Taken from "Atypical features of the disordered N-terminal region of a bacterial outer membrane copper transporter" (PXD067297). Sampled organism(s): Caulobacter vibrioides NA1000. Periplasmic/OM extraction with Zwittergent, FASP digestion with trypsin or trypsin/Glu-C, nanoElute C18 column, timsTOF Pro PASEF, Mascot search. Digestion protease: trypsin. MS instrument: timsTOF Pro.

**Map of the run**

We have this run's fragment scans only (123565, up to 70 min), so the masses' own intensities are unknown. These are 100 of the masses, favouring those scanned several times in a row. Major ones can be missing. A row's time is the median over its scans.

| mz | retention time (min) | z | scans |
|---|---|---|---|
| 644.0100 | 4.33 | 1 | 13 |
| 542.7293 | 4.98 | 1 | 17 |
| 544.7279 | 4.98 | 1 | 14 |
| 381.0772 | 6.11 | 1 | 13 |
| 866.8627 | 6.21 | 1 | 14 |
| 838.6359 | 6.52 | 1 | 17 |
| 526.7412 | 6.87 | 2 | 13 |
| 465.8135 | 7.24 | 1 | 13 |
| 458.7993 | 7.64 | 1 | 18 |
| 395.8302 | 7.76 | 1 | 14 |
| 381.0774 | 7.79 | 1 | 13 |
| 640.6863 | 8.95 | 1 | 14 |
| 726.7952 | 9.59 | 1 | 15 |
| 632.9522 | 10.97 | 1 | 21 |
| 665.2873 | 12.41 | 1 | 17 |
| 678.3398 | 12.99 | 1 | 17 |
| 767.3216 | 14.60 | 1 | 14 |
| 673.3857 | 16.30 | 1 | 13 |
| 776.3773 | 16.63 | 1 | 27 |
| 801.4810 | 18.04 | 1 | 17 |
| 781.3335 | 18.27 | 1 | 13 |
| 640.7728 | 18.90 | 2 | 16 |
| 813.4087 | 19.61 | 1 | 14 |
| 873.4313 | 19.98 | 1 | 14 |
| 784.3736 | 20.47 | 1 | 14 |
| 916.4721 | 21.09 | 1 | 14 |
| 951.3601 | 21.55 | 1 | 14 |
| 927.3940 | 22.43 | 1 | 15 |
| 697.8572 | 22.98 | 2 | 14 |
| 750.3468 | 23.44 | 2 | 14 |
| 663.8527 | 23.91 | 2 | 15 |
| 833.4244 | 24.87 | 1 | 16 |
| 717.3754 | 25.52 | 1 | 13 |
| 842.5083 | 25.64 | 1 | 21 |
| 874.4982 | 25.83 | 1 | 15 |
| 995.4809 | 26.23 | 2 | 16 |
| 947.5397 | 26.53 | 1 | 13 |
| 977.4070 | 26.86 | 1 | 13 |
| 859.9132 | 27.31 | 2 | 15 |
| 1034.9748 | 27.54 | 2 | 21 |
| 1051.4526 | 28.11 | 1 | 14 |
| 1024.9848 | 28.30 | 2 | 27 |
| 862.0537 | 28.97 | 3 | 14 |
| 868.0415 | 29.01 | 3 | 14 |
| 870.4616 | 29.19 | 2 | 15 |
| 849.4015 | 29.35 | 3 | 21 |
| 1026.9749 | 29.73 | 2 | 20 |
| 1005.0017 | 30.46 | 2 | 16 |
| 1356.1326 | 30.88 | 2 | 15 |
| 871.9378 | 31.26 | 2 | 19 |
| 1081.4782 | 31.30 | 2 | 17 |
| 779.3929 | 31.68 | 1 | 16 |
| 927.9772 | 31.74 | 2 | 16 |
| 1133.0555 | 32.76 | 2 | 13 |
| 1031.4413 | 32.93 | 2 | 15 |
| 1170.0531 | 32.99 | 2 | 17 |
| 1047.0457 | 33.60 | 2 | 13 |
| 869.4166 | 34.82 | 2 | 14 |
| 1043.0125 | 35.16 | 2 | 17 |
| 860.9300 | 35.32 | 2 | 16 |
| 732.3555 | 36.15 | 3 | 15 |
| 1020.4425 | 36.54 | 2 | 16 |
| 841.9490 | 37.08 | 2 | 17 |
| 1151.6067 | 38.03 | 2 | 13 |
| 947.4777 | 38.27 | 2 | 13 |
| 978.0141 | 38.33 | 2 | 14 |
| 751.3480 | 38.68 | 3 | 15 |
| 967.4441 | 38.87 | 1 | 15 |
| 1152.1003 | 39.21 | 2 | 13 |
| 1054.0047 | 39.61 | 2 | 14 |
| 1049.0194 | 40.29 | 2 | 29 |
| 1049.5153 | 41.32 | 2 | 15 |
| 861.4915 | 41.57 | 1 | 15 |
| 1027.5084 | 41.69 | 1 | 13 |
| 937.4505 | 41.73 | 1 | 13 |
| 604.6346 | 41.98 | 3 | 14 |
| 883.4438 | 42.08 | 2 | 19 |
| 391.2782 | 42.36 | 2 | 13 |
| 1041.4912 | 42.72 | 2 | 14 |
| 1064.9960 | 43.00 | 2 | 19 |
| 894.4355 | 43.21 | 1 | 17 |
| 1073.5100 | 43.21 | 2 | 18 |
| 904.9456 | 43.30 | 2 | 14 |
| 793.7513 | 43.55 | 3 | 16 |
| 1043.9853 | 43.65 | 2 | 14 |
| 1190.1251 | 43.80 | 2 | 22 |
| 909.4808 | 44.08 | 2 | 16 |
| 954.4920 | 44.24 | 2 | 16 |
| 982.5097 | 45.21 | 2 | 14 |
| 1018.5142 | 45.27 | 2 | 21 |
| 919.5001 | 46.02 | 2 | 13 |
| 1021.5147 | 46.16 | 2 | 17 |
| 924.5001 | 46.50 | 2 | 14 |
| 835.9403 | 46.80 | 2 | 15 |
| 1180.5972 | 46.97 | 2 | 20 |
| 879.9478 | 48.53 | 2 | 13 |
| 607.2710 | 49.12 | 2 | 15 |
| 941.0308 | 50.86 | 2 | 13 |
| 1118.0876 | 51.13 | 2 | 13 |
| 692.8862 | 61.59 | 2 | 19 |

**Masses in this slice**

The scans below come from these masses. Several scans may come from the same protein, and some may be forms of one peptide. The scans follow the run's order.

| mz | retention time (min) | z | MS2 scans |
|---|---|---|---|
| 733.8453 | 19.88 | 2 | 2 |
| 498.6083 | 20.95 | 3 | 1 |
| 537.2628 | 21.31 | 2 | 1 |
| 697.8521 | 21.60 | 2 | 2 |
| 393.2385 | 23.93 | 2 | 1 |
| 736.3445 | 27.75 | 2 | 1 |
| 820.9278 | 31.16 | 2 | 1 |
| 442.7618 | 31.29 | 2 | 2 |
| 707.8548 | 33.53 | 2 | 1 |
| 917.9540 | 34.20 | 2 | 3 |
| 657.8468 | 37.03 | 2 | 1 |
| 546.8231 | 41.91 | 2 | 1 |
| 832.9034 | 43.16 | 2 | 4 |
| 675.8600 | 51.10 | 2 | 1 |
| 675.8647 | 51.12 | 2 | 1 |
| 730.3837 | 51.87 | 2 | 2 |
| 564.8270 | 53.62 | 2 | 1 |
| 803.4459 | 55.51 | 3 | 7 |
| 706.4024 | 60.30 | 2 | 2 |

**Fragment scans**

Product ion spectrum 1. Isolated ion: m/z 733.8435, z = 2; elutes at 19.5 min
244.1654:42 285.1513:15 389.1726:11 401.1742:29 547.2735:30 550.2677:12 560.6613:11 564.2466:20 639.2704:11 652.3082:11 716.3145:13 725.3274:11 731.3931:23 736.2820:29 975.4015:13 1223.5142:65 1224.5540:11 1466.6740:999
Possible sequences:
#1 REDYGDIASTDPK, 0.90
Protein: TonB-dependent outer membrane receptor (CCNA_02792, A0A0H3CBJ1)
What each peak is:
244.1654 42 y2
285.1513 15 ?
389.1726 11 ?
401.1742 29 b3
547.2735 30 y5
550.2677 12 ?
560.6613 11 ?
564.2466 20 b4
639.2704 11 ?
652.3082 11 ?
716.3145 13 ?
725.3274 11 precursor-NH3++
731.3931 23 y7
736.2820 29 b6
975.4015 13 ?
1223.5142 65 b11
1224.5540 11 ?
1466.6740 999 precursor

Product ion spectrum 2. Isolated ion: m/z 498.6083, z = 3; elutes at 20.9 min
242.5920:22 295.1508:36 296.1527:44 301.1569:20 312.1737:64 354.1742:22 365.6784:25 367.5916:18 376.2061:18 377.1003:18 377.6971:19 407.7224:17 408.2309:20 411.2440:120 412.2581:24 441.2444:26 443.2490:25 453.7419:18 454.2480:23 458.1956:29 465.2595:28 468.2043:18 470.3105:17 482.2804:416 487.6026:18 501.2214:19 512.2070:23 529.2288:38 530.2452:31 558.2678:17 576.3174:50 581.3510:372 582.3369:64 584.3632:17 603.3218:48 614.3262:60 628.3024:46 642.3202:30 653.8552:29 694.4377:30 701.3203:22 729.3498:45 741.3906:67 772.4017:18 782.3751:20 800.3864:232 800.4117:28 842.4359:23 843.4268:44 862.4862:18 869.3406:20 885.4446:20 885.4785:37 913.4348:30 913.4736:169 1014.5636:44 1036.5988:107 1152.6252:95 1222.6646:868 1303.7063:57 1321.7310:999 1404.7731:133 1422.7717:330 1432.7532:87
Possible sequences:
#1 ATVADRDAIVAVHR, 0.99
Protein: RimI-like acetyltransferase (CCNA_01681, A0A0H3C8J2)
What each peak is:
242.5920 22 ?
295.1508 36 y2-NH3
296.1527 44 ?
301.1569 20 ?
312.1737 64 y2
354.1742 22 ?
365.6784 25 ?
367.5916 18 ?
376.2061 18 ?
377.1003 18 ?
377.6971 19 ?
407.7224 17 ?
408.2309 20 ?
411.2440 120 y3
412.2581 24 ?
441.2444 26 ?
443.2490 25 ?
453.7419 18 ?
454.2480 23 ?
458.1956 29 int(ADRD)
465.2595 28 y4-NH3
468.2043 18 ?
470.3105 17 ?
482.2804 416 y4
487.6026 18 ?
501.2214 19 ?
512.2070 23 ?
529.2288 38 ?
530.2452 31 ?
558.2678 17 ?
576.3174 50 y10++
581.3510 372 y5
582.3369 64 ?
584.3632 17 ?
603.3218 48 y11-NH3++
614.3262 60 b6
628.3024 46 ?
642.3202 30 ?
653.8552 29 ?
694.4377 30 y6
701.3203 22 ?
729.3498 45 b7
741.3906 67 ?
772.4017 18 ?
782.3751 20 b8-H2O
800.3864 232 b8
800.4117 28 ?
842.4359 23 ?
843.4268 44 ?
862.4862 18 y8-H2O
869.3406 20 ?
885.4446 20 ?
885.4785 37 a9
913.4348 30 ?
913.4736 169 b9
1014.5636 44 ?
1036.5988 107 y9
1152.6252 95 ?
1222.6646 868 y11
1303.7063 57 y12-H2O
1321.7310 999 y12
1404.7731 133 y13-H2O
1422.7717 330 y13
1432.7532 87 ?

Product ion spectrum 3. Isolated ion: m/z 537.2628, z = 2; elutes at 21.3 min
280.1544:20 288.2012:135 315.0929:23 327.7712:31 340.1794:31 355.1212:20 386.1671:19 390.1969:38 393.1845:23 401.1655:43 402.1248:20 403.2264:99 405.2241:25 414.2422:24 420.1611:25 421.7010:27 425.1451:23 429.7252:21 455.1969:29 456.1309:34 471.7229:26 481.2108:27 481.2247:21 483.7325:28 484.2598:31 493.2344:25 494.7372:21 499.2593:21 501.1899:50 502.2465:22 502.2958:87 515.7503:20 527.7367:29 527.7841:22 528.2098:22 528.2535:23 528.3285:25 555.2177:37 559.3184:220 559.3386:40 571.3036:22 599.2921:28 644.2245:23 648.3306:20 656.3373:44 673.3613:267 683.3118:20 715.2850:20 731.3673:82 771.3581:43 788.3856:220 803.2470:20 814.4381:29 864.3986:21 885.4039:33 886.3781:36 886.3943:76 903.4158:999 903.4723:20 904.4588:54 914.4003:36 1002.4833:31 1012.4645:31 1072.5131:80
Possible sequences:
#1 AVDDNGVDLR, 0.99
Protein: Beta-xylanase (CCNA_03137, A0A0H3CBI1)
What each peak is:
280.1544 20 ?
288.2012 135 y2
315.0929 23 ?
327.7712 31 ?
340.1794 31 ?
355.1212 20 ?
386.1671 19 int(DNGV)
390.1969 38 ?
393.1845 23 ?
401.1655 43 b4
402.1248 20 int(DDNG)
403.2264 99 y3
405.2241 25 ?
414.2422 24 ?
420.1611 25 ?
421.7010 27 ?
425.1451 23 ?
429.7252 21 ?
455.1969 29 ?
456.1309 34 ?
471.7229 26 ?
481.2108 27 ?
481.2247 21 ?
483.7325 28 ?
484.2598 31 ?
493.2344 25 y9-NH3++
494.7372 21 ?
499.2593 21 ?
501.1899 50 ?
502.2465 22 ?
502.2958 87 y4
515.7503 20 ?
527.7367 29 ?
527.7841 22 ?
528.2098 22 ?
528.2535 23 precursor-H2O++
528.3285 25 ?
555.2177 37 ?
559.3184 220 y5
559.3386 40 ?
571.3036 22 ?
599.2921 28 ?
644.2245 23 ?
648.3306 20 ?
656.3373 44 y6-NH3
673.3613 267 y6
683.3118 20 ?
715.2850 20 ?
731.3673 82 ?
771.3581 43 y7-NH3
788.3856 220 y7
803.2470 20 ?
814.4381 29 ?
864.3986 21 ?
885.4039 33 y8-H2O
886.3781 36 ?
886.3943 76 y8-NH3
903.4158 999 y8
903.4723 20 ?
904.4588 54 ?
914.4003 36 ?
1002.4833 31 y9
1012.4645 31 ?
1072.5131 80 ?

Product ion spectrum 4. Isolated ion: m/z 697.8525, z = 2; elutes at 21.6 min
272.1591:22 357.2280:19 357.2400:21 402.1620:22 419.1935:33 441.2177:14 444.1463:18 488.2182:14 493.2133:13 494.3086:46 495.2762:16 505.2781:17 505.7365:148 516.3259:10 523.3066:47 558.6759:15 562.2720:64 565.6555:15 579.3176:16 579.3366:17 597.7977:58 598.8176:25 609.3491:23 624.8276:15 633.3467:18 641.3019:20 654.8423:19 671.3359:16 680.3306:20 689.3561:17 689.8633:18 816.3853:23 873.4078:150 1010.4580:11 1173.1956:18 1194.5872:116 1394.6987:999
Possible sequences:
#1 SLALHGGPSGVRDE, 0.90
Protein: Death on curing toxin protein doc (doc, A0A0H3CDD2)
What each peak is:
272.1591 22 b3
357.2280 19 ?
357.2400 21 ?
402.1620 22 y3-NH3
419.1935 33 y3
441.2177 14 ?
444.1463 18 ?
488.2182 14 ?
493.2133 13 ?
494.3086 46 ?
495.2762 16 ?
505.2781 17 ?
505.7365 148 y10++
516.3259 10 ?
523.3066 47 ?
558.6759 15 ?
562.2720 64 y11++
565.6555 15 ?
579.3176 16 b6
579.3366 17 ?
597.7977 58 y12++
598.8176 25 ?
609.3491 23 ?
624.8276 15 ?
633.3467 18 ?
641.3019 20 ?
654.8423 19 ?
671.3359 16 ?
680.3306 20 ?
689.3561 17 ?
689.8633 18 ?
816.3853 23 y8
873.4078 150 y9
1010.4580 11 y10
1173.1956 18 ?
1194.5872 116 y12
1394.6987 999 precursor

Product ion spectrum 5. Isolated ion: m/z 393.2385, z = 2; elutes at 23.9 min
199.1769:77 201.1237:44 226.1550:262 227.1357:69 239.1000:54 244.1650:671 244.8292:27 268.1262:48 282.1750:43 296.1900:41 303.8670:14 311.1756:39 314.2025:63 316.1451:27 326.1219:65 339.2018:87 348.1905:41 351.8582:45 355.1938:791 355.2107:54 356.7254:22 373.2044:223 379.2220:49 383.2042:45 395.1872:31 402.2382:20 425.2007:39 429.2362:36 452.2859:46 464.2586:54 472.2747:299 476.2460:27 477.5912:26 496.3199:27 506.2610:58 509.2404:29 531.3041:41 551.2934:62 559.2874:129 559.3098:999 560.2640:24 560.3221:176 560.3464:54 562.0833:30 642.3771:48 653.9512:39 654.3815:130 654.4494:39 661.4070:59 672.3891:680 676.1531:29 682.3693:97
Possible sequences:
#1 LLSVEPK, 0.99
Protein: Nodulation protein N (CCNA_00991, A0A0H3C8C7)
What each peak is:
199.1769 77 a2
201.1237 44 int(LS)
226.1550 262 y2-H2O
227.1357 69 y2-NH3
239.1000 54 ?
244.1650 671 y2
244.8292 27 ?
268.1262 48 ?
282.1750 43 ?
296.1900 41 ?
303.8670 14 ?
311.1756 39 ?
314.2025 63 b3
316.1451 27 ?
326.1219 65 ?
339.2018 87 ?
348.1905 41 ?
351.8582 45 ?
355.1938 791 y3-H2O
355.2107 54 ?
356.7254 22 ?
373.2044 223 y3
379.2220 49 ?
383.2042 45 ?
395.1872 31 ?
402.2382 20 ?
425.2007 39 ?
429.2362 36 ?
452.2859 46 ?
464.2586 54 ?
472.2747 299 y4
476.2460 27 ?
477.5912 26 ?
496.3199 27 ?
506.2610 58 ?
509.2404 29 ?
531.3041 41 ?
551.2934 62 ?
559.2874 129 ?
559.3098 999 y5
560.2640 24 ?
560.3221 176 ?
560.3464 54 ?
562.0833 30 ?
642.3771 48 ?
653.9512 39 ?
654.3815 130 y6-H2O
654.4494 39 ?
661.4070 59 ?
672.3891 680 y6
676.1531 29 ?
682.3693 97 ?

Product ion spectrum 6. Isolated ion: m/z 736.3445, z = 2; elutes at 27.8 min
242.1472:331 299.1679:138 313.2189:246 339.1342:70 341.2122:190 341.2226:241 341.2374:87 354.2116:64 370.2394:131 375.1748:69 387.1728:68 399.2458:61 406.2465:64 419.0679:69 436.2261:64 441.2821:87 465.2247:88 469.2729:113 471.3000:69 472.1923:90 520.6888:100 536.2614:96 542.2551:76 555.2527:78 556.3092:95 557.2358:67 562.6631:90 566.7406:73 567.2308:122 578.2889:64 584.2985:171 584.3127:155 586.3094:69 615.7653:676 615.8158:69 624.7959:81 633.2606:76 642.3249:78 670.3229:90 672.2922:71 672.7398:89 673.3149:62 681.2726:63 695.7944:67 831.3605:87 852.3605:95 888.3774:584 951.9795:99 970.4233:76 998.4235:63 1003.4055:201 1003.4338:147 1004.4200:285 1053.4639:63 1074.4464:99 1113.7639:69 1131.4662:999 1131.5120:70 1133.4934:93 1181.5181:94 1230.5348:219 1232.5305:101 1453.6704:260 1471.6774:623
Possible sequences:
#1 AGLVGADGPTHAGSFD, 0.90
Protein: 1-deoxy-D-xylulose-5-phosphate synthase (dxs, B8GXC4)
What each peak is:
242.1472 331 b3
299.1679 138 ?
313.2189 246 ?
339.1342 70 ?
341.2122 190 ?
341.2226 241 b4
341.2374 87 ?
354.2116 64 ?
370.2394 131 ?
375.1748 69 ?
387.1728 68 ?
399.2458 61 ?
406.2465 64 ?
419.0679 69 ?
436.2261 64 ?
441.2821 87 a6
465.2247 88 ?
469.2729 113 b6
471.3000 69 ?
472.1923 90 ?
520.6888 100 ?
536.2614 96 ?
542.2551 76 ?
555.2527 78 ?
556.3092 95 a7
557.2358 67 y12-H2O++
562.6631 90 ?
566.7406 73 ?
567.2308 122 ?
578.2889 64 ?
584.2985 171 b7
584.3127 155 ?
586.3094 69 ?
615.7653 676 y13++
615.8158 69 ?
624.7959 81 ?
633.2606 76 y6
642.3249 78 ?
670.3229 90 ?
672.2922 71 ?
672.7398 89 ?
673.3149 62 ?
681.2726 63 ?
695.7944 67 ?
831.3605 87 y8
852.3605 95 ?
888.3774 584 y9
951.9795 99 ?
970.4233 76 ?
998.4235 63 ?
1003.4055 201 y10
1003.4338 147 ?
1004.4200 285 ?
1053.4639 63 ?
1074.4464 99 y11
1113.7639 69 ?
1131.4662 999 y12
1131.5120 70 ?
1133.4934 93 ?
1181.5181 94 ?
1230.5348 219 y13
1232.5305 101 ?
1453.6704 260 ?
1471.6774 623 precursor

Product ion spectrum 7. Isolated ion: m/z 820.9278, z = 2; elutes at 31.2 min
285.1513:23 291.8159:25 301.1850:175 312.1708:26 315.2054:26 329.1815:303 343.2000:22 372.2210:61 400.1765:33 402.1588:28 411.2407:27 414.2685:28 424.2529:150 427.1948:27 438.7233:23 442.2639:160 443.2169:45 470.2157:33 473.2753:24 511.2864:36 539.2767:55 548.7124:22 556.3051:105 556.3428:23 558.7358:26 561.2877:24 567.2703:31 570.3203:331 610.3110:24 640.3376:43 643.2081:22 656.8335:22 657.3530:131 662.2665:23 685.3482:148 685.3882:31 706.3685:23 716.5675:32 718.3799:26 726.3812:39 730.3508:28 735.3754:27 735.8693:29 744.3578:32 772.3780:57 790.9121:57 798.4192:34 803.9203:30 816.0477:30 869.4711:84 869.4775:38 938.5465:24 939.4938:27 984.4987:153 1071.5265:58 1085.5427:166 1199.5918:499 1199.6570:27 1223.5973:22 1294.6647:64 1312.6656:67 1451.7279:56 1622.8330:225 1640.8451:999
Possible sequences:
#1 TAGVINTDALDPTGPAK, 0.99
Protein: M28-family zinc peptidase (CCNA_03205, A0A0H3CE84)
What each peak is:
285.1513 23 ?
291.8159 25 ?
301.1850 175 a4
312.1708 26 ?
315.2054 26 y3
329.1815 303 b4
343.2000 22 ?
372.2210 61 y4
400.1765 33 ?
402.1588 28 int(NTDA)
411.2407 27 ?
414.2685 28 a5
424.2529 150 b5-H2O
427.1948 27 ?
438.7233 23 ?
442.2639 160 b5
443.2169 45 ?
470.2157 33 ?
473.2753 24 y5
511.2864 36 ?
539.2767 55 b6-NH3
548.7124 22 ?
556.3051 105 b6
556.3428 23 ?
558.7358 26 ?
561.2877 24 ?
567.2703 31 ?
570.3203 331 y6
610.3110 24 ?
640.3376 43 b7-NH3
643.2081 22 ?
656.8335 22 y13++
657.3530 131 b7
662.2665 23 ?
685.3482 148 y7
685.3882 31 ?
706.3685 23 y14++
716.5675 32 ?
718.3799 26 ?
726.3812 39 y15-NH3++
730.3508 28 ?
735.3754 27 ?
735.8693 29 ?
744.3578 32 ?
772.3780 57 b8
790.9121 57 ?
798.4192 34 ?
803.9203 30 ?
816.0477 30 ?
869.4711 84 y9
869.4775 38 ?
938.5465 24 ?
939.4938 27 ?
984.4987 153 y10
1071.5265 58 b11
1085.5427 166 y11
1199.5918 499 y12
1199.6570 27 ?
1223.5973 22 ?
1294.6647 64 y13-H2O
1312.6656 67 y13
1451.7279 56 y15-NH3
1622.8330 225 ?
1640.8451 999 precursor

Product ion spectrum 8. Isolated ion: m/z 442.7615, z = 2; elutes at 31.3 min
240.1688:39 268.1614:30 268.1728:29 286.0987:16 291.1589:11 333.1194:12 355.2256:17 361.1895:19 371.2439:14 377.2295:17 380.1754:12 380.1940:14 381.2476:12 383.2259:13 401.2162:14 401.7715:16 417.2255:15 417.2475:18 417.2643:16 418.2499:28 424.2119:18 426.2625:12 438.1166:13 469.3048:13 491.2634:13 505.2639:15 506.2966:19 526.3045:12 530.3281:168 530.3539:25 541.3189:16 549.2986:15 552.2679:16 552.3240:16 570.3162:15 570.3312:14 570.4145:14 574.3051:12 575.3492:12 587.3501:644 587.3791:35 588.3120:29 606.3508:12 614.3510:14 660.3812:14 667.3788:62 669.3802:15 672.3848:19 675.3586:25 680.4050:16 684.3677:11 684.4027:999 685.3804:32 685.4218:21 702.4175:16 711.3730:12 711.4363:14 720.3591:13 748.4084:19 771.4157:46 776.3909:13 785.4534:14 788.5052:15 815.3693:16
Possible sequences:
#1 SIPGILER, 0.95
Protein: Ribosomal RNA small subunit methyltransferase I (rsmI, A0A0H3C5A7)
What each peak is:
240.1688 39 ?
268.1614 30 ?
268.1728 29 ?
286.0987 16 ?
291.1589 11 ?
333.1194 12 ?
355.2256 17 ?
361.1895 19 ?
371.2439 14 ?
377.2295 17 ?
380.1754 12 ?
380.1940 14 ?
381.2476 12 int(IPGI)
383.2259 13 ?
401.2162 14 ?
401.7715 16 ?
417.2255 15 ?
417.2475 18 y3
417.2643 16 ?
418.2499 28 ?
424.2119 18 ?
426.2625 12 ?
438.1166 13 ?
469.3048 13 ?
491.2634 13 ?
505.2639 15 ?
506.2966 19 ?
526.3045 12 ?
530.3281 168 y4
530.3539 25 ?
541.3189 16 ?
549.2986 15 ?
552.2679 16 ?
552.3240 16 ?
570.3162 15 ?
570.3312 14 y5-NH3
570.4145 14 ?
574.3051 12 ?
575.3492 12 ?
587.3501 644 y5
587.3791 35 ?
588.3120 29 ?
606.3508 12 ?
614.3510 14 ?
660.3812 14 ?
667.3788 62 y6-NH3
669.3802 15 ?
672.3848 19 ?
675.3586 25 ?
680.4050 16 ?
684.3677 11 ?
684.4027 999 y6
685.3804 32 ?
685.4218 21 ?
702.4175 16 ?
711.3730 12 ?
711.4363 14 ?
720.3591 13 ?
748.4084 19 ?
771.4157 46 ?
776.3909 13 ?
785.4534 14 ?
788.5052 15 ?
815.3693 16 ?

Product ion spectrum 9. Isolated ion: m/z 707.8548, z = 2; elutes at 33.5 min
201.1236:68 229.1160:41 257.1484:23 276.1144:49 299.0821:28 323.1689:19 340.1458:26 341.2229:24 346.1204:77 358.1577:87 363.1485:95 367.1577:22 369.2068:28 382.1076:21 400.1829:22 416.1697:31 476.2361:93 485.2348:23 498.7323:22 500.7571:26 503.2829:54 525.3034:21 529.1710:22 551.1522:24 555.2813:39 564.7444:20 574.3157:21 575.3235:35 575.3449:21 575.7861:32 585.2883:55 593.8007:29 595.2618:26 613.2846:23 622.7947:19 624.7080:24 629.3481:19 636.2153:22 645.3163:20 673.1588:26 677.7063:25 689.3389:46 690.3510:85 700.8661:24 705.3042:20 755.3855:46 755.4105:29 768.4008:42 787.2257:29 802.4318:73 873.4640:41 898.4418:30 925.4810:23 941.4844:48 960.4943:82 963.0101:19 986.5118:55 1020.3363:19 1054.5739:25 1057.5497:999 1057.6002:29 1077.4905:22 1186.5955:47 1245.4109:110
Possible sequences:
#1 DLEPSALDAGALDK, 0.99
Protein: Anti-sigma factor, ChrR-family (chrR, A0A0H3C6C8)
What each peak is:
201.1236 68 a2
229.1160 41 b2
257.1484 23 ?
276.1144 49 ?
299.0821 28 ?
323.1689 19 ?
340.1458 26 b3-H2O
341.2229 24 ?
346.1204 77 ?
358.1577 87 b3
363.1485 95 ?
367.1577 22 ?
369.2068 28 ?
382.1076 21 ?
400.1829 22 ?
416.1697 31 ?
476.2361 93 ?
485.2348 23 ?
498.7323 22 ?
500.7571 26 ?
503.2829 54 y5
525.3034 21 ?
529.1710 22 ?
551.1522 24 ?
555.2813 39 ?
564.7444 20 ?
574.3157 21 y6
575.3235 35 ?
575.3449 21 ?
575.7861 32 ?
585.2883 55 y12-NH3++
593.8007 29 y12++
595.2618 26 b6-H2O
613.2846 23 b6
622.7947 19 ?
624.7080 24 ?
629.3481 19 ?
636.2153 22 ?
645.3163 20 ?
673.1588 26 ?
677.7063 25 ?
689.3389 46 y7
690.3510 85 ?
700.8661 24 ?
705.3042 20 ?
755.3855 46 ?
755.4105 29 ?
768.4008 42 ?
787.2257 29 ?
802.4318 73 y8
873.4640 41 y9
898.4418 30 ?
925.4810 23 ?
941.4844 48 ?
960.4943 82 y10
963.0101 19 ?
986.5118 55 ?
1020.3363 19 ?
1054.5739 25 ?
1057.5497 999 y11
1057.6002 29 ?
1077.4905 22 ?
1186.5955 47 y12
1245.4109 110 ?

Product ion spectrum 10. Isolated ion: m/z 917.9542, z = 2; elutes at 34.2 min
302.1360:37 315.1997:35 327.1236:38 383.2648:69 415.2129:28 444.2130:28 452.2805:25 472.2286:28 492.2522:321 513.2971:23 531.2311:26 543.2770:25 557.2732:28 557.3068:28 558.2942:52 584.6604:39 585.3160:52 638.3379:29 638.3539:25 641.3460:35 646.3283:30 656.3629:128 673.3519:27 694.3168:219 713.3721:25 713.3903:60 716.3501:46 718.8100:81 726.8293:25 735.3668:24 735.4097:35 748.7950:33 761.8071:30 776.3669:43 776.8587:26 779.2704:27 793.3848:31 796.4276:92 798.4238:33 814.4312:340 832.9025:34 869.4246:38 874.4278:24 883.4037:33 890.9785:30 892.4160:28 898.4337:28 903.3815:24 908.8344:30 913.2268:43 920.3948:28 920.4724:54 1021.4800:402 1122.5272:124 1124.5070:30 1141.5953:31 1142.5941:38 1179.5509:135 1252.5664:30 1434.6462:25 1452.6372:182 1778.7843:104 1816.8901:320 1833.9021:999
Possible sequences:
#1 VALVSDAGTPMVSDPGYR, 0.99
Protein: Ribosomal RNA small subunit methyltransferase I (rsmI, A0A0H3C5A7)
What each peak is:
302.1360 37 int(VSD)
315.1997 35 ?
327.1236 38 ?
383.2648 69 b4
415.2129 28 ?
444.2130 28 ?
452.2805 25 ?
472.2286 28 ?
492.2522 321 y4
513.2971 23 ?
531.2311 26 ?
543.2770 25 ?
557.2732 28 ?
557.3068 28 ?
558.2942 52 ?
584.6604 39 ?
585.3160 52 ?
638.3379 29 ?
638.3539 25 b7-H2O
641.3460 35 ?
646.3283 30 ?
656.3629 128 b7
673.3519 27 ?
694.3168 219 y6
713.3721 25 ?
713.3903 60 b8
716.3501 46 ?
718.8100 81 ?
726.8293 25 y14++
735.3668 24 ?
735.4097 35 ?
748.7950 33 ?
761.8071 30 ?
776.3669 43 y15++
776.8587 26 ?
779.2704 27 ?
793.3848 31 y7
796.4276 92 b9-H2O
798.4238 33 ?
814.4312 340 b9
832.9025 34 y16++
869.4246 38 ?
874.4278 24 ?
883.4037 33 ?
890.9785 30 ?
892.4160 28 ?
898.4337 28 ?
903.3815 24 ?
908.8344 30 ?
913.2268 43 ?
920.3948 28 ?
920.4724 54 ?
1021.4800 402 y9
1122.5272 124 y10
1124.5070 30 ?
1141.5953 31 b12
1142.5941 38 b12 M+1
1179.5509 135 y11
1252.5664 30 ?
1434.6462 25 y14-H2O
1452.6372 182 y14
1778.7843 104 ?
1816.8901 320 ?
1833.9021 999 ?

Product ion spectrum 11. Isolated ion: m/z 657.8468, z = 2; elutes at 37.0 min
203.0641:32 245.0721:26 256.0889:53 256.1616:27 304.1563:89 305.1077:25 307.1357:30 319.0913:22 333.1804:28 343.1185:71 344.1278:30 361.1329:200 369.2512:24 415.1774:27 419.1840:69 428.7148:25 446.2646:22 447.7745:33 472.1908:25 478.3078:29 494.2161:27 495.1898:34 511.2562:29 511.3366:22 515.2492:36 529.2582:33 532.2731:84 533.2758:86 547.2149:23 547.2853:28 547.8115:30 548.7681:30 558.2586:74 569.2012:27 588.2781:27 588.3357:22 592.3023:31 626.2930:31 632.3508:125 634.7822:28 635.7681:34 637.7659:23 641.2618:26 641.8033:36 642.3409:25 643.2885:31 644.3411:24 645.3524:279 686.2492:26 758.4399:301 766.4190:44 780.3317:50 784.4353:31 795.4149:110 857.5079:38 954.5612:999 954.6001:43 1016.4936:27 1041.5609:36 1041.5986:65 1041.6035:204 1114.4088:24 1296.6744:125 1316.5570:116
Possible sequences:
#1 DSASPVIILDRE, 0.99
Protein: TonB-dependent outer membrane receptor (CCNA_02792, A0A0H3CBJ1)
What each peak is:
203.0641 32 b2
245.0721 26 ?
256.0889 53 b3-H2O
256.1616 27 ?
304.1563 89 y2
305.1077 25 ?
307.1357 30 ?
319.0913 22 ?
333.1804 28 ?
343.1185 71 b4-H2O
344.1278 30 ?
361.1329 200 b4
369.2512 24 ?
415.1774 27 ?
419.1840 69 y3
428.7148 25 ?
446.2646 22 ?
447.7745 33 ?
472.1908 25 ?
478.3078 29 ?
494.2161 27 ?
495.1898 34 ?
511.2562 29 ?
511.3366 22 ?
515.2492 36 y4-NH3
529.2582 33 ?
532.2731 84 y4
533.2758 86 ?
547.2149 23 ?
547.2853 28 ?
547.8115 30 y10-H2O++
548.7681 30 ?
558.2586 74 ?
569.2012 27 ?
588.2781 27 ?
588.3357 22 ?
592.3023 31 ?
626.2930 31 ?
632.3508 125 ?
634.7822 28 ?
635.7681 34 ?
637.7659 23 ?
641.2618 26 ?
641.8033 36 ?
642.3409 25 ?
643.2885 31 ?
644.3411 24 ?
645.3524 279 y5
686.2492 26 ?
758.4399 301 y6
766.4190 44 ?
780.3317 50 ?
784.4353 31 ?
795.4149 110 ?
857.5079 38 y7
954.5612 999 y8
954.6001 43 ?
1016.4936 27 ?
1041.5609 36 ?
1041.5986 65 y9
1041.6035 204 ?
1114.4088 24 ?
1296.6744 125 ?
1316.5570 116 ?

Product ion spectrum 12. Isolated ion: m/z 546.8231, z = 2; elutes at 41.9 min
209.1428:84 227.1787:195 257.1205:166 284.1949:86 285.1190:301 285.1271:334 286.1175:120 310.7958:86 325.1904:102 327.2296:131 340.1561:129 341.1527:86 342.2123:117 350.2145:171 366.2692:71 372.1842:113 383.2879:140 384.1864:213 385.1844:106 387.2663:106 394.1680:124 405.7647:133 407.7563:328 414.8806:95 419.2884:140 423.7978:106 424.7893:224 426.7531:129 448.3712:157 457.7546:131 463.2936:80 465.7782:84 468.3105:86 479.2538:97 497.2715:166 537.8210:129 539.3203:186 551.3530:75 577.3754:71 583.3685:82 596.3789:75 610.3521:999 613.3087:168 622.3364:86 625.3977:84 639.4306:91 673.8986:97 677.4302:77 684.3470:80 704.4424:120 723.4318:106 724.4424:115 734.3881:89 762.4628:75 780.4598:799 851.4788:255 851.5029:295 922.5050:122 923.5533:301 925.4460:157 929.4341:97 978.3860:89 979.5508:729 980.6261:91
Possible sequences:
#1 LGAAGLLIVHE, 0.99
Protein: M28-family zinc peptidase (CCNA_03205, A0A0H3CE84)
What each peak is:
209.1428 84 ?
227.1787 195 ?
257.1205 166 ?
284.1949 86 int(GLL)
285.1190 301 y2
285.1271 334 ?
286.1175 120 ?
310.7958 86 ?
325.1904 102 ?
327.2296 131 ?
340.1561 129 ?
341.1527 86 ?
342.2123 117 ?
350.2145 171 ?
366.2692 71 ?
372.1842 113 ?
383.2879 140 ?
384.1864 213 y3
385.1844 106 ?
387.2663 106 ?
394.1680 124 ?
405.7647 133 ?
407.7563 328 ?
414.8806 95 ?
419.2884 140 ?
423.7978 106 ?
424.7893 224 ?
426.7531 129 ?
448.3712 157 ?
457.7546 131 ?
463.2936 80 ?
465.7782 84 ?
468.3105 86 ?
479.2538 97 y4-H2O
497.2715 166 y4
537.8210 129 precursor-H2O++
539.3203 186 ?
551.3530 75 ?
577.3754 71 ?
583.3685 82 ?
596.3789 75 b7
610.3521 999 y5
613.3087 168 ?
622.3364 86 ?
625.3977 84 ?
639.4306 91 ?
673.8986 97 ?
677.4302 77 ?
684.3470 80 ?
704.4424 120 ?
723.4318 106 y6
724.4424 115 ?
734.3881 89 ?
762.4628 75 y7-H2O
780.4598 799 y7
851.4788 255 ?
851.5029 295 y8
922.5050 122 ?
923.5533 301 ?
925.4460 157 ?
929.4341 97 ?
978.3860 89 ?
979.5508 729 y10
980.6261 91 ?

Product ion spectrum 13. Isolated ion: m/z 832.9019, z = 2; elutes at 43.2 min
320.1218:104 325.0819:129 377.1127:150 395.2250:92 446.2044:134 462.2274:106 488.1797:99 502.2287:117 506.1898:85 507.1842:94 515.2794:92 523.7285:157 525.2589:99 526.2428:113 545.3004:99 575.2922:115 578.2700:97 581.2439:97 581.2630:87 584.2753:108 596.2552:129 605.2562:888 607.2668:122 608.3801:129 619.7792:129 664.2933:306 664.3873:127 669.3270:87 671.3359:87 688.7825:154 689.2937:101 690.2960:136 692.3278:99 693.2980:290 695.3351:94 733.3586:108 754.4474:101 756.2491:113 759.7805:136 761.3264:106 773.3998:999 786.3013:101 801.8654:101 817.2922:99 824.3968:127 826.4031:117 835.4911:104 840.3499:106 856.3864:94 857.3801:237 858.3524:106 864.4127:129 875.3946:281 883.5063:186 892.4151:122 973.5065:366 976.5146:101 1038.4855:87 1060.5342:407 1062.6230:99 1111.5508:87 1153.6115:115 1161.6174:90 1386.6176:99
Possible sequences:
#1 GDFADVSSIPMAAVER, 0.90
Protein: TonB-dependent outer membrane receptor (CCNA_02792, A0A0H3CBJ1)
What each peak is:
320.1218 104 b3
325.0819 129 ?
377.1127 150 ?
395.2250 92 ?
446.2044 134 ?
462.2274 106 ?
488.1797 99 b5-H2O
502.2287 117 ?
506.1898 85 b5
507.1842 94 ?
515.2794 92 ?
523.7285 157 ?
525.2589 99 ?
526.2428 113 ?
545.3004 99 y5
575.2922 115 ?
578.2700 97 ?
581.2439 97 ?
581.2630 87 ?
584.2753 108 ?
596.2552 129 ?
605.2562 888 b6
607.2668 122 ?
608.3801 129 ?
619.7792 129 ?
664.2933 306 ?
664.3873 127 ?
669.3270 87 ?
671.3359 87 ?
688.7825 154 ?
689.2937 101 ?
690.2960 136 ?
692.3278 99 ?
693.2980 290 ?
695.3351 94 ?
733.3586 108 ?
754.4474 101 ?
756.2491 113 ?
759.7805 136 ?
761.3264 106 ?
773.3998 999 y7
786.3013 101 ?
801.8654 101 ?
817.2922 99 ?
824.3968 127 precursor-NH3++
826.4031 117 ?
835.4911 104 ?
840.3499 106 ?
856.3864 94 ?
857.3801 237 ?
858.3524 106 ?
864.4127 129 a9
875.3946 281 ?
883.5063 186 ?
892.4151 122 b9
973.5065 366 y9
976.5146 101 ?
1038.4855 87 ?
1060.5342 407 y10
1062.6230 99 ?
1111.5508 87 ?
1153.6115 115 ?
1161.6174 90 ?
1386.6176 99 ?

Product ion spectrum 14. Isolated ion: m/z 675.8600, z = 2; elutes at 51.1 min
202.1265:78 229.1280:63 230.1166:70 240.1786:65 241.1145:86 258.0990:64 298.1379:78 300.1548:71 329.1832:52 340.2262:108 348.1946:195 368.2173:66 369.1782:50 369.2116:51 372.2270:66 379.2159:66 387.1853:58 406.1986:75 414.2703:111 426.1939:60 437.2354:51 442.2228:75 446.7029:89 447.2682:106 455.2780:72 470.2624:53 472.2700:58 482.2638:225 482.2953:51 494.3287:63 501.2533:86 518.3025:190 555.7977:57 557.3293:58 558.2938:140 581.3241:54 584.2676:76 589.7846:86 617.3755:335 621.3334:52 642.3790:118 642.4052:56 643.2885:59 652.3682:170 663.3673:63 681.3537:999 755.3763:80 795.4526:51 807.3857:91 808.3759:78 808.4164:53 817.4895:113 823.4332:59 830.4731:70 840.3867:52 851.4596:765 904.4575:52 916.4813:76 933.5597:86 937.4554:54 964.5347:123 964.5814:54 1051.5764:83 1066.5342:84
Possible sequences:
#1 DLASLGLPIHVSE, 0.75
Protein: Beta-xylanase (CCNA_03137, A0A0H3CBI1), if the peptide is right
What each peak is:
202.1265 78 ?
229.1280 63 ?
230.1166 70 ?
240.1786 65 ?
241.1145 86 ?
258.0990 64 ?
298.1379 78 ?
300.1548 71 b3
329.1832 52 int(ASLG)
340.2262 108 ?
348.1946 195 ?
368.2173 66 ?
369.1782 50 b4-H2O
369.2116 51 ?
372.2270 66 ?
379.2159 66 ?
387.1853 58 b4
406.1986 75 ?
414.2703 111 ?
426.1939 60 ?
437.2354 51 ?
442.2228 75 ?
446.7029 89 ?
447.2682 106 int(PIHV)
455.2780 72 ?
470.2624 53 ?
472.2700 58 ?
482.2638 225 b5-H2O
482.2953 51 ?
494.3287 63 ?
501.2533 86 ?
518.3025 190 ?
555.7977 57 ?
557.3293 58 ?
558.2938 140 ?
581.3241 54 ?
584.2676 76 ?
589.7846 86 ?
617.3755 335 ?
621.3334 52 ?
642.3790 118 ?
642.4052 56 ?
643.2885 59 ?
652.3682 170 b7-H2O
663.3673 63 ?
681.3537 999 y6
755.3763 80 ?
795.4526 51 ?
807.3857 91 ?
808.3759 78 ?
808.4164 53 ?
817.4895 113 ?
823.4332 59 ?
830.4731 70 ?
840.3867 52 ?
851.4596 765 y8
904.4575 52 ?
916.4813 76 ?
933.5597 86 ?
937.4554 54 ?
964.5347 123 y9
964.5814 54 ?
1051.5764 83 y10
1066.5342 84 ?

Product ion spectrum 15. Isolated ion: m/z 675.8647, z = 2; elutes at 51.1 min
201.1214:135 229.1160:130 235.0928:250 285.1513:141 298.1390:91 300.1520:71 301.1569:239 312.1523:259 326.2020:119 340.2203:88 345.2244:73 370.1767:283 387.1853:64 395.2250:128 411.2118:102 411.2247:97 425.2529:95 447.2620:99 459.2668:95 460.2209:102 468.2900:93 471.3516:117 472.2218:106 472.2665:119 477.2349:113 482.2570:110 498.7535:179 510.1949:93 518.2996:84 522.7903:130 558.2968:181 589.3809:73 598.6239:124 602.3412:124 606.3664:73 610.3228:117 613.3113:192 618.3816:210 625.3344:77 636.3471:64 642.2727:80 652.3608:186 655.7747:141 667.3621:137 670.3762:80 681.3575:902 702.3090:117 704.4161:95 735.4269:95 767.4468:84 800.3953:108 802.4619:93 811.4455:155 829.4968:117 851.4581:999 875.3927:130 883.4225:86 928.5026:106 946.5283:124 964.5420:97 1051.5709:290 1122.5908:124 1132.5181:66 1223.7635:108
Possible sequences:
#1 DLASLGLPIHVSE, 0.99
Protein: Beta-xylanase (CCNA_03137, A0A0H3CBI1)
What each peak is:
201.1214 135 a2
229.1160 130 b2
235.0928 250 y2
285.1513 141 ?
298.1390 91 ?
300.1520 71 b3
301.1569 239 ?
312.1523 259 ?
326.2020 119 ?
340.2203 88 ?
345.2244 73 ?
370.1767 283 ?
387.1853 64 b4
395.2250 128 ?
411.2118 102 ?
411.2247 97 ?
425.2529 95 ?
447.2620 99 ?
459.2668 95 ?
460.2209 102 ?
468.2900 93 ?
471.3516 117 ?
472.2218 106 ?
472.2665 119 ?
477.2349 113 ?
482.2570 110 b5-H2O
498.7535 179 ?
510.1949 93 ?
518.2996 84 ?
522.7903 130 ?
558.2968 181 ?
589.3809 73 ?
598.6239 124 ?
602.3412 124 b12++
606.3664 73 ?
610.3228 117 ?
613.3113 192 ?
618.3816 210 ?
625.3344 77 ?
636.3471 64 ?
642.2727 80 ?
652.3608 186 b7-H2O
655.7747 141 ?
667.3621 137 precursor-NH3++
670.3762 80 b7
681.3575 902 y6
702.3090 117 ?
704.4161 95 ?
735.4269 95 ?
767.4468 84 ?
800.3953 108 ?
802.4619 93 ?
811.4455 155 ?
829.4968 117 ?
851.4581 999 y8
875.3927 130 ?
883.4225 86 ?
928.5026 106 ?
946.5283 124 y9-H2O
964.5420 97 y9
1051.5709 290 y10
1122.5908 124 ?
1132.5181 66 ?
1223.7635 108 ?

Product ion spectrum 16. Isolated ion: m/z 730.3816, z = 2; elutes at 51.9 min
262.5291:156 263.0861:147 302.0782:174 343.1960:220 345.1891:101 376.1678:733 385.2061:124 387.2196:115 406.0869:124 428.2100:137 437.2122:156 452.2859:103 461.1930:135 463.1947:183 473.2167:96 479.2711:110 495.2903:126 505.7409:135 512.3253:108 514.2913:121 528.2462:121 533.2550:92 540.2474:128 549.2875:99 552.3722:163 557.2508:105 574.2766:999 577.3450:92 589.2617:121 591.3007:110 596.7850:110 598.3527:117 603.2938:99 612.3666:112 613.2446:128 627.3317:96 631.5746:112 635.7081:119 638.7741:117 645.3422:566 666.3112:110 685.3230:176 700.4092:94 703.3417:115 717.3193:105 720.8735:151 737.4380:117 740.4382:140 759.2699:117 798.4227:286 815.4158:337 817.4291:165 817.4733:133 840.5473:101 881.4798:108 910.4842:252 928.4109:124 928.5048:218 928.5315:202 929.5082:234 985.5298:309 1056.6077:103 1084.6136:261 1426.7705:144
Possible sequences:
#1 SSGQITQIIGVIDE, 0.75
Protein: Methyl-accepting chemotaxis protein (CCNA_01727, A0A0H3C7A0), if the peptide is right
What each peak is:
262.5291 156 ?
263.0861 147 y2
302.0782 174 ?
343.1960 220 int(QIT)
345.1891 101 ?
376.1678 733 y3
385.2061 124 int(GVID)
387.2196 115 ?
406.0869 124 ?
428.2100 137 ?
437.2122 156 ?
452.2859 103 ?
461.1930 135 ?
463.1947 183 ?
473.2167 96 ?
479.2711 110 ?
495.2903 126 ?
505.7409 135 ?
512.3253 108 ?
514.2913 121 ?
528.2462 121 ?
533.2550 92 ?
540.2474 128 ?
549.2875 99 ?
552.3722 163 ?
557.2508 105 b6-NH3
574.2766 999 b6
577.3450 92 ?
589.2617 121 ?
591.3007 110 ?
596.7850 110 ?
598.3527 117 ?
603.2938 99 ?
612.3666 112 ?
613.2446 128 ?
627.3317 96 y6-H2O
631.5746 112 ?
635.7081 119 ?
638.7741 117 ?
645.3422 566 y6
666.3112 110 ?
685.3230 176 b7-NH3
700.4092 94 ?
703.3417 115 ?
717.3193 105 ?
720.8735 151 ?
737.4380 117 ?
740.4382 140 ?
759.2699 117 ?
798.4227 286 ?
815.4158 337 b8
817.4291 165 ?
817.4733 133 ?
840.5473 101 ?
881.4798 108 ?
910.4842 252 b9-H2O
928.4109 124 ?
928.5048 218 b9
928.5315 202 ?
929.5082 234 b9 M+1
985.5298 309 b10
1056.6077 103 ?
1084.6136 261 b11
1426.7705 144 ?

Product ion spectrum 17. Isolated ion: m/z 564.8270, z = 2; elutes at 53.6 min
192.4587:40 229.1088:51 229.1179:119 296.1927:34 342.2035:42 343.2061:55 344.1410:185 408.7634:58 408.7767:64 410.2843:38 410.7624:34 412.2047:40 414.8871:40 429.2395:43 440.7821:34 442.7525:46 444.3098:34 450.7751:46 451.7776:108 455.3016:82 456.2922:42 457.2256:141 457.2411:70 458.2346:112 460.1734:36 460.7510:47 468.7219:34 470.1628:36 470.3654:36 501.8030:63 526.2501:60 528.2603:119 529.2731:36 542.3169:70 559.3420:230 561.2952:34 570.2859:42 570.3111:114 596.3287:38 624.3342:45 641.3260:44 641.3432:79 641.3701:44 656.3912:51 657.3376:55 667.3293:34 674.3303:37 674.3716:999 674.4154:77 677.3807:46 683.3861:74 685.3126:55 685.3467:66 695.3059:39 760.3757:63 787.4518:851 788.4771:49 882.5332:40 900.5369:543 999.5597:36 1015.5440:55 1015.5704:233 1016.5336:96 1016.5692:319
Possible sequences:
#1 LDLLDDLIAK, 0.99
Protein: M28-family zinc peptidase (CCNA_03205, A0A0H3CE84)
What each peak is:
192.4587 40 ?
229.1088 51 ?
229.1179 119 b2
296.1927 34 ?
342.2035 42 b3
343.2061 55 ?
344.1410 185 ?
408.7634 58 ?
408.7767 64 ?
410.2843 38 ?
410.7624 34 ?
412.2047 40 ?
414.8871 40 ?
429.2395 43 ?
440.7821 34 ?
442.7525 46 ?
444.3098 34 y4
450.7751 46 y8++
451.7776 108 ?
455.3016 82 ?
456.2922 42 ?
457.2256 141 int(DLLD)
457.2411 70 ?
458.2346 112 ?
460.1734 36 ?
460.7510 47 ?
468.7219 34 ?
470.1628 36 ?
470.3654 36 ?
501.8030 63 ?
526.2501 60 ?
528.2603 119 ?
529.2731 36 ?
542.3169 70 y5-NH3
559.3420 230 y5
561.2952 34 ?
570.2859 42 ?
570.3111 114 b5
596.3287 38 ?
624.3342 45 ?
641.3260 44 ?
641.3432 79 ?
641.3701 44 ?
656.3912 51 ?
657.3376 55 y6-NH3
667.3293 34 b6-H2O
674.3303 37 ?
674.3716 999 y6
674.4154 77 ?
677.3807 46 ?
683.3861 74 ?
685.3126 55 ?
685.3467 66 b6
695.3059 39 ?
760.3757 63 ?
787.4518 851 y7
788.4771 49 ?
882.5332 40 y8-H2O
900.5369 543 y8
999.5597 36 ?
1015.5440 55 ?
1015.5704 233 y9
1016.5336 96 ?
1016.5692 319 ?

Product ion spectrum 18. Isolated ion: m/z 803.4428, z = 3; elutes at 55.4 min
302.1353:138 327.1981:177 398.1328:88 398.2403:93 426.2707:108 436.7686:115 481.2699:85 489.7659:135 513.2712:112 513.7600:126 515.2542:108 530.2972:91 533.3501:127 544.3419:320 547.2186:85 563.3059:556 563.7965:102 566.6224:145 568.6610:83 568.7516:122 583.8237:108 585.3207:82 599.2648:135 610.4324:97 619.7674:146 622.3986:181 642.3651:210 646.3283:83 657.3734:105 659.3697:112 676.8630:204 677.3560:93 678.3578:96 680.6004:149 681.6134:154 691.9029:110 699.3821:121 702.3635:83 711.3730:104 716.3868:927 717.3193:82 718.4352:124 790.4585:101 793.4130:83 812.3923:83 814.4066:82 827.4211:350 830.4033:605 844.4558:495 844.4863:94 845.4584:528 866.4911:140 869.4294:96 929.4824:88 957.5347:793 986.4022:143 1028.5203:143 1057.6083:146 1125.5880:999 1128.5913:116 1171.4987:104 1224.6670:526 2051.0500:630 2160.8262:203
Possible sequences: not identified

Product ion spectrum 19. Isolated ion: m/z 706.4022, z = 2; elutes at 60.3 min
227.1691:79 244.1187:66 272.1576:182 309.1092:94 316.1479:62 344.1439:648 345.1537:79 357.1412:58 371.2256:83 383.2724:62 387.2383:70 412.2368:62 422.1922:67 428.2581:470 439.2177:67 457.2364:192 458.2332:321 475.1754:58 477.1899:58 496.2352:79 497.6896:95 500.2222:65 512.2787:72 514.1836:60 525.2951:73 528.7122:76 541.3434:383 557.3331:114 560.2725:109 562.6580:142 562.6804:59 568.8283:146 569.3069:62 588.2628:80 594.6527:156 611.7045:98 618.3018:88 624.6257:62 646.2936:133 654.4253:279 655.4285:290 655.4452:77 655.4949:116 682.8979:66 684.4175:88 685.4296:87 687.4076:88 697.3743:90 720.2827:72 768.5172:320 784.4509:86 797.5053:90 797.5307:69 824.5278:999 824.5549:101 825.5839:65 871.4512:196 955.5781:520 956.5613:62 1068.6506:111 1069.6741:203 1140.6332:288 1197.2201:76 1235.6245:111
Possible sequences:
#1 DDILMGLLLRPVG, 0.99
Protein: RimI-like acetyltransferase (CCNA_01681, A0A0H3C8J2)
What each peak is:
227.1691 79 ?
244.1187 66 ?
272.1576 182 y3
309.1092 94 ?
316.1479 62 a3
344.1439 648 b3
345.1537 79 ?
357.1412 58 ?
371.2256 83 ?
383.2724 62 int(LLR)
387.2383 70 ?
412.2368 62 ?
422.1922 67 ?
428.2581 470 y4
439.2177 67 b4-H2O
457.2364 192 ?
458.2332 321 ?
475.1754 58 ?
477.1899 58 ?
496.2352 79 ?
497.6896 95 ?
500.2222 65 ?
512.2787 72 ?
514.1836 60 ?
525.2951 73 ?
528.7122 76 ?
541.3434 383 y5
557.3331 114 ?
560.2725 109 a5
562.6580 142 ?
562.6804 59 ?
568.8283 146 ?
569.3069 62 ?
588.2628 80 b5
594.6527 156 ?
611.7045 98 ?
618.3018 88 ?
624.6257 62 ?
646.2936 133 ?
654.4253 279 y6
655.4285 290 ?
655.4452 77 ?
655.4949 116 ?
682.8979 66 ?
684.4175 88 ?
685.4296 87 ?
687.4076 88 ?
697.3743 90 ?
720.2827 72 ?
768.5172 320 ?
784.4509 86 ?
797.5053 90 ?
797.5307 69 ?
824.5278 999 y8
824.5549 101 ?
825.5839 65 ?
871.4512 196 b8
955.5781 520 y9
956.5613 62 ?
1068.6506 111 y10
1069.6741 203 ?
1140.6332 288 b10
1197.2201 76 ?
1235.6245 111 ?

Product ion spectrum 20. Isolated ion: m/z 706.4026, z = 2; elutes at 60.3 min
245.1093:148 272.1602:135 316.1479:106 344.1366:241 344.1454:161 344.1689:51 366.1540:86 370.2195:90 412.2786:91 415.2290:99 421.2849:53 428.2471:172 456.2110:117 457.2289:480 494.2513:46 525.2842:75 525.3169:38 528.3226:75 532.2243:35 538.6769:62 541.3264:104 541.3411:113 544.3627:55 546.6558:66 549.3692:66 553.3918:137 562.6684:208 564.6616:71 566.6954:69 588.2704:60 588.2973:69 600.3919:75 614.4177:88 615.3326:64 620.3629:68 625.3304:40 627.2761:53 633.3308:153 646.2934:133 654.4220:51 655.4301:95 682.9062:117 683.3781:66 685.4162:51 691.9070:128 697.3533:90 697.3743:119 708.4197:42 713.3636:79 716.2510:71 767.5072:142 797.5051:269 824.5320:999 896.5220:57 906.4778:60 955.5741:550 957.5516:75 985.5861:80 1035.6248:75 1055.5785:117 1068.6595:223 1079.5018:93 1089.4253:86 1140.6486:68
Same precursor as scan 19 and at about the same time. The peaks in common include scan 19's b5, b10, y3, y5, y6, y8, y9 and y10.
Possible sequences:
#1 DDILMGLLLRPVG, 0.99
Protein: RimI-like acetyltransferase (CCNA_01681, A0A0H3C8J2)
What each peak is:
245.1093 148 ?
272.1602 135 y3
316.1479 106 a3
344.1366 241 ?
344.1454 161 b3
344.1689 51 ?
366.1540 86 ?
370.2195 90 ?
412.2786 91 ?
415.2290 99 ?
421.2849 53 ?
428.2471 172 ?
456.2110 117 ?
457.2289 480 b4
494.2513 46 ?
525.2842 75 ?
525.3169 38 ?
528.3226 75 ?
532.2243 35 ?
538.6769 62 ?
541.3264 104 ?
541.3411 113 y5
544.3627 55 ?
546.6558 66 ?
549.3692 66 ?
553.3918 137 ?
562.6684 208 ?
564.6616 71 ?
566.6954 69 ?
588.2704 60 b5
588.2973 69 ?
600.3919 75 ?
614.4177 88 ?
615.3326 64 ?
620.3629 68 ?
625.3304 40 ?
627.2761 53 b6-H2O
633.3308 153 ?
646.2934 133 ?
654.4220 51 y6
655.4301 95 ?
682.9062 117 ?
683.3781 66 ?
685.4162 51 ?
691.9070 128 ?
697.3533 90 ?
697.3743 119 ?
708.4197 42 ?
713.3636 79 ?
716.2510 71 ?
767.5072 142 y7
797.5051 269 ?
824.5320 999 y8
896.5220 57 ?
906.4778 60 ?
955.5741 550 y9
957.5516 75 ?
985.5861 80 ?
1035.6248 75 ?
1055.5785 117 ?
1068.6595 223 y10
1079.5018 93 ?
1089.4253 86 ?
1140.6486 68 b10

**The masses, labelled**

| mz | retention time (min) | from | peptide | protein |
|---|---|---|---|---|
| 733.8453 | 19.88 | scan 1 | REDYGDIASTDPK | TonB-dependent outer membrane receptor (A0A0H3CBJ1) |
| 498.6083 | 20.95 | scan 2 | ATVADRDAIVAVHR | RimI-like acetyltransferase (A0A0H3C8J2) |
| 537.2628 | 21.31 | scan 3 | AVDDNGVDLR | Beta-xylanase (A0A0H3CBI1) |
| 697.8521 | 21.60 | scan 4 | SLALHGGPSGVRDE | doc |
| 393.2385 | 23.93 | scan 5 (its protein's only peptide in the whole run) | LLSVEPK | Nodulation protein N (A0A0H3C8C7) (rests on one peptide) |
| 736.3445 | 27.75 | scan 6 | AGLVGADGPTHAGSFD | dxs |
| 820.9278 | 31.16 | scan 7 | TAGVINTDALDPTGPAK | M28-family zinc peptidase (A0A0H3CE84) |
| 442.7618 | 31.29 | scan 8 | SIPGILER | rsmI |
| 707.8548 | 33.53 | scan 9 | DLEPSALDAGALDK | chrR |
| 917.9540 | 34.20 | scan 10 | VALVSDAGTPMVSDPGYR | rsmI |
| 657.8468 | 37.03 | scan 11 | DSASPVIILDRE | TonB-dependent outer membrane receptor (A0A0H3CBJ1) |
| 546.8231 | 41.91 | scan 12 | LGAAGLLIVHE | M28-family zinc peptidase (A0A0H3CE84) |
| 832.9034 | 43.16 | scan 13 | GDFADVSSIPMAAVER | TonB-dependent outer membrane receptor (A0A0H3CBJ1) |
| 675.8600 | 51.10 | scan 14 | DLASLGLPIHVSE (uncertain) | Beta-xylanase (A0A0H3CBI1), if the peptide is right |
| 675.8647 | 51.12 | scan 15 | DLASLGLPIHVSE | Beta-xylanase (A0A0H3CBI1) |
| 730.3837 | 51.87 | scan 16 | SSGQITQIIGVIDE (uncertain) | Methyl-accepting chemotaxis protein (A0A0H3C7A0), if the peptide is right |
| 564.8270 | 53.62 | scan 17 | LDLLDDLIAK | M28-family zinc peptidase (A0A0H3CE84) |
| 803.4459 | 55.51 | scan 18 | unknown | - |
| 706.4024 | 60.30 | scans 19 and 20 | DDILMGLLLRPVG | RimI-like acetyltransferase (A0A0H3C8J2) |

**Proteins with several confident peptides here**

- Scans 1, 11 and 13: 3 peptides of TonB-dependent outer membrane receptor (CCNA_02792, A0A0H3CBJ1). These scans cover residues 177-188, 261-276 and 695-707 of its 1028 residues.
- Scans 2, 19 and 20: 2 peptides of RimI-like acetyltransferase (CCNA_01681, A0A0H3C8J2). These scans cover residues 8-21 and 156-168 of its 168 residues.
- Scans 3 and 15: 2 peptides of Beta-xylanase (CCNA_03137, A0A0H3CBI1). These scans cover residues 156-165 and 251-263 of its 352 residues. Scan 14 may belong here too.
- Scans 7, 12 and 17: 3 peptides of M28-family zinc peptidase (CCNA_03205, A0A0H3CE84). These scans cover residues 198-208, 395-411 and 421-430 of its 550 residues.
- Scans 8 and 10: 2 peptides of Ribosomal RNA small subunit methyltransferase I (rsmI, A0A0H3C5A7). These scans cover residues 78-85 and 92-109 of its 290 residues.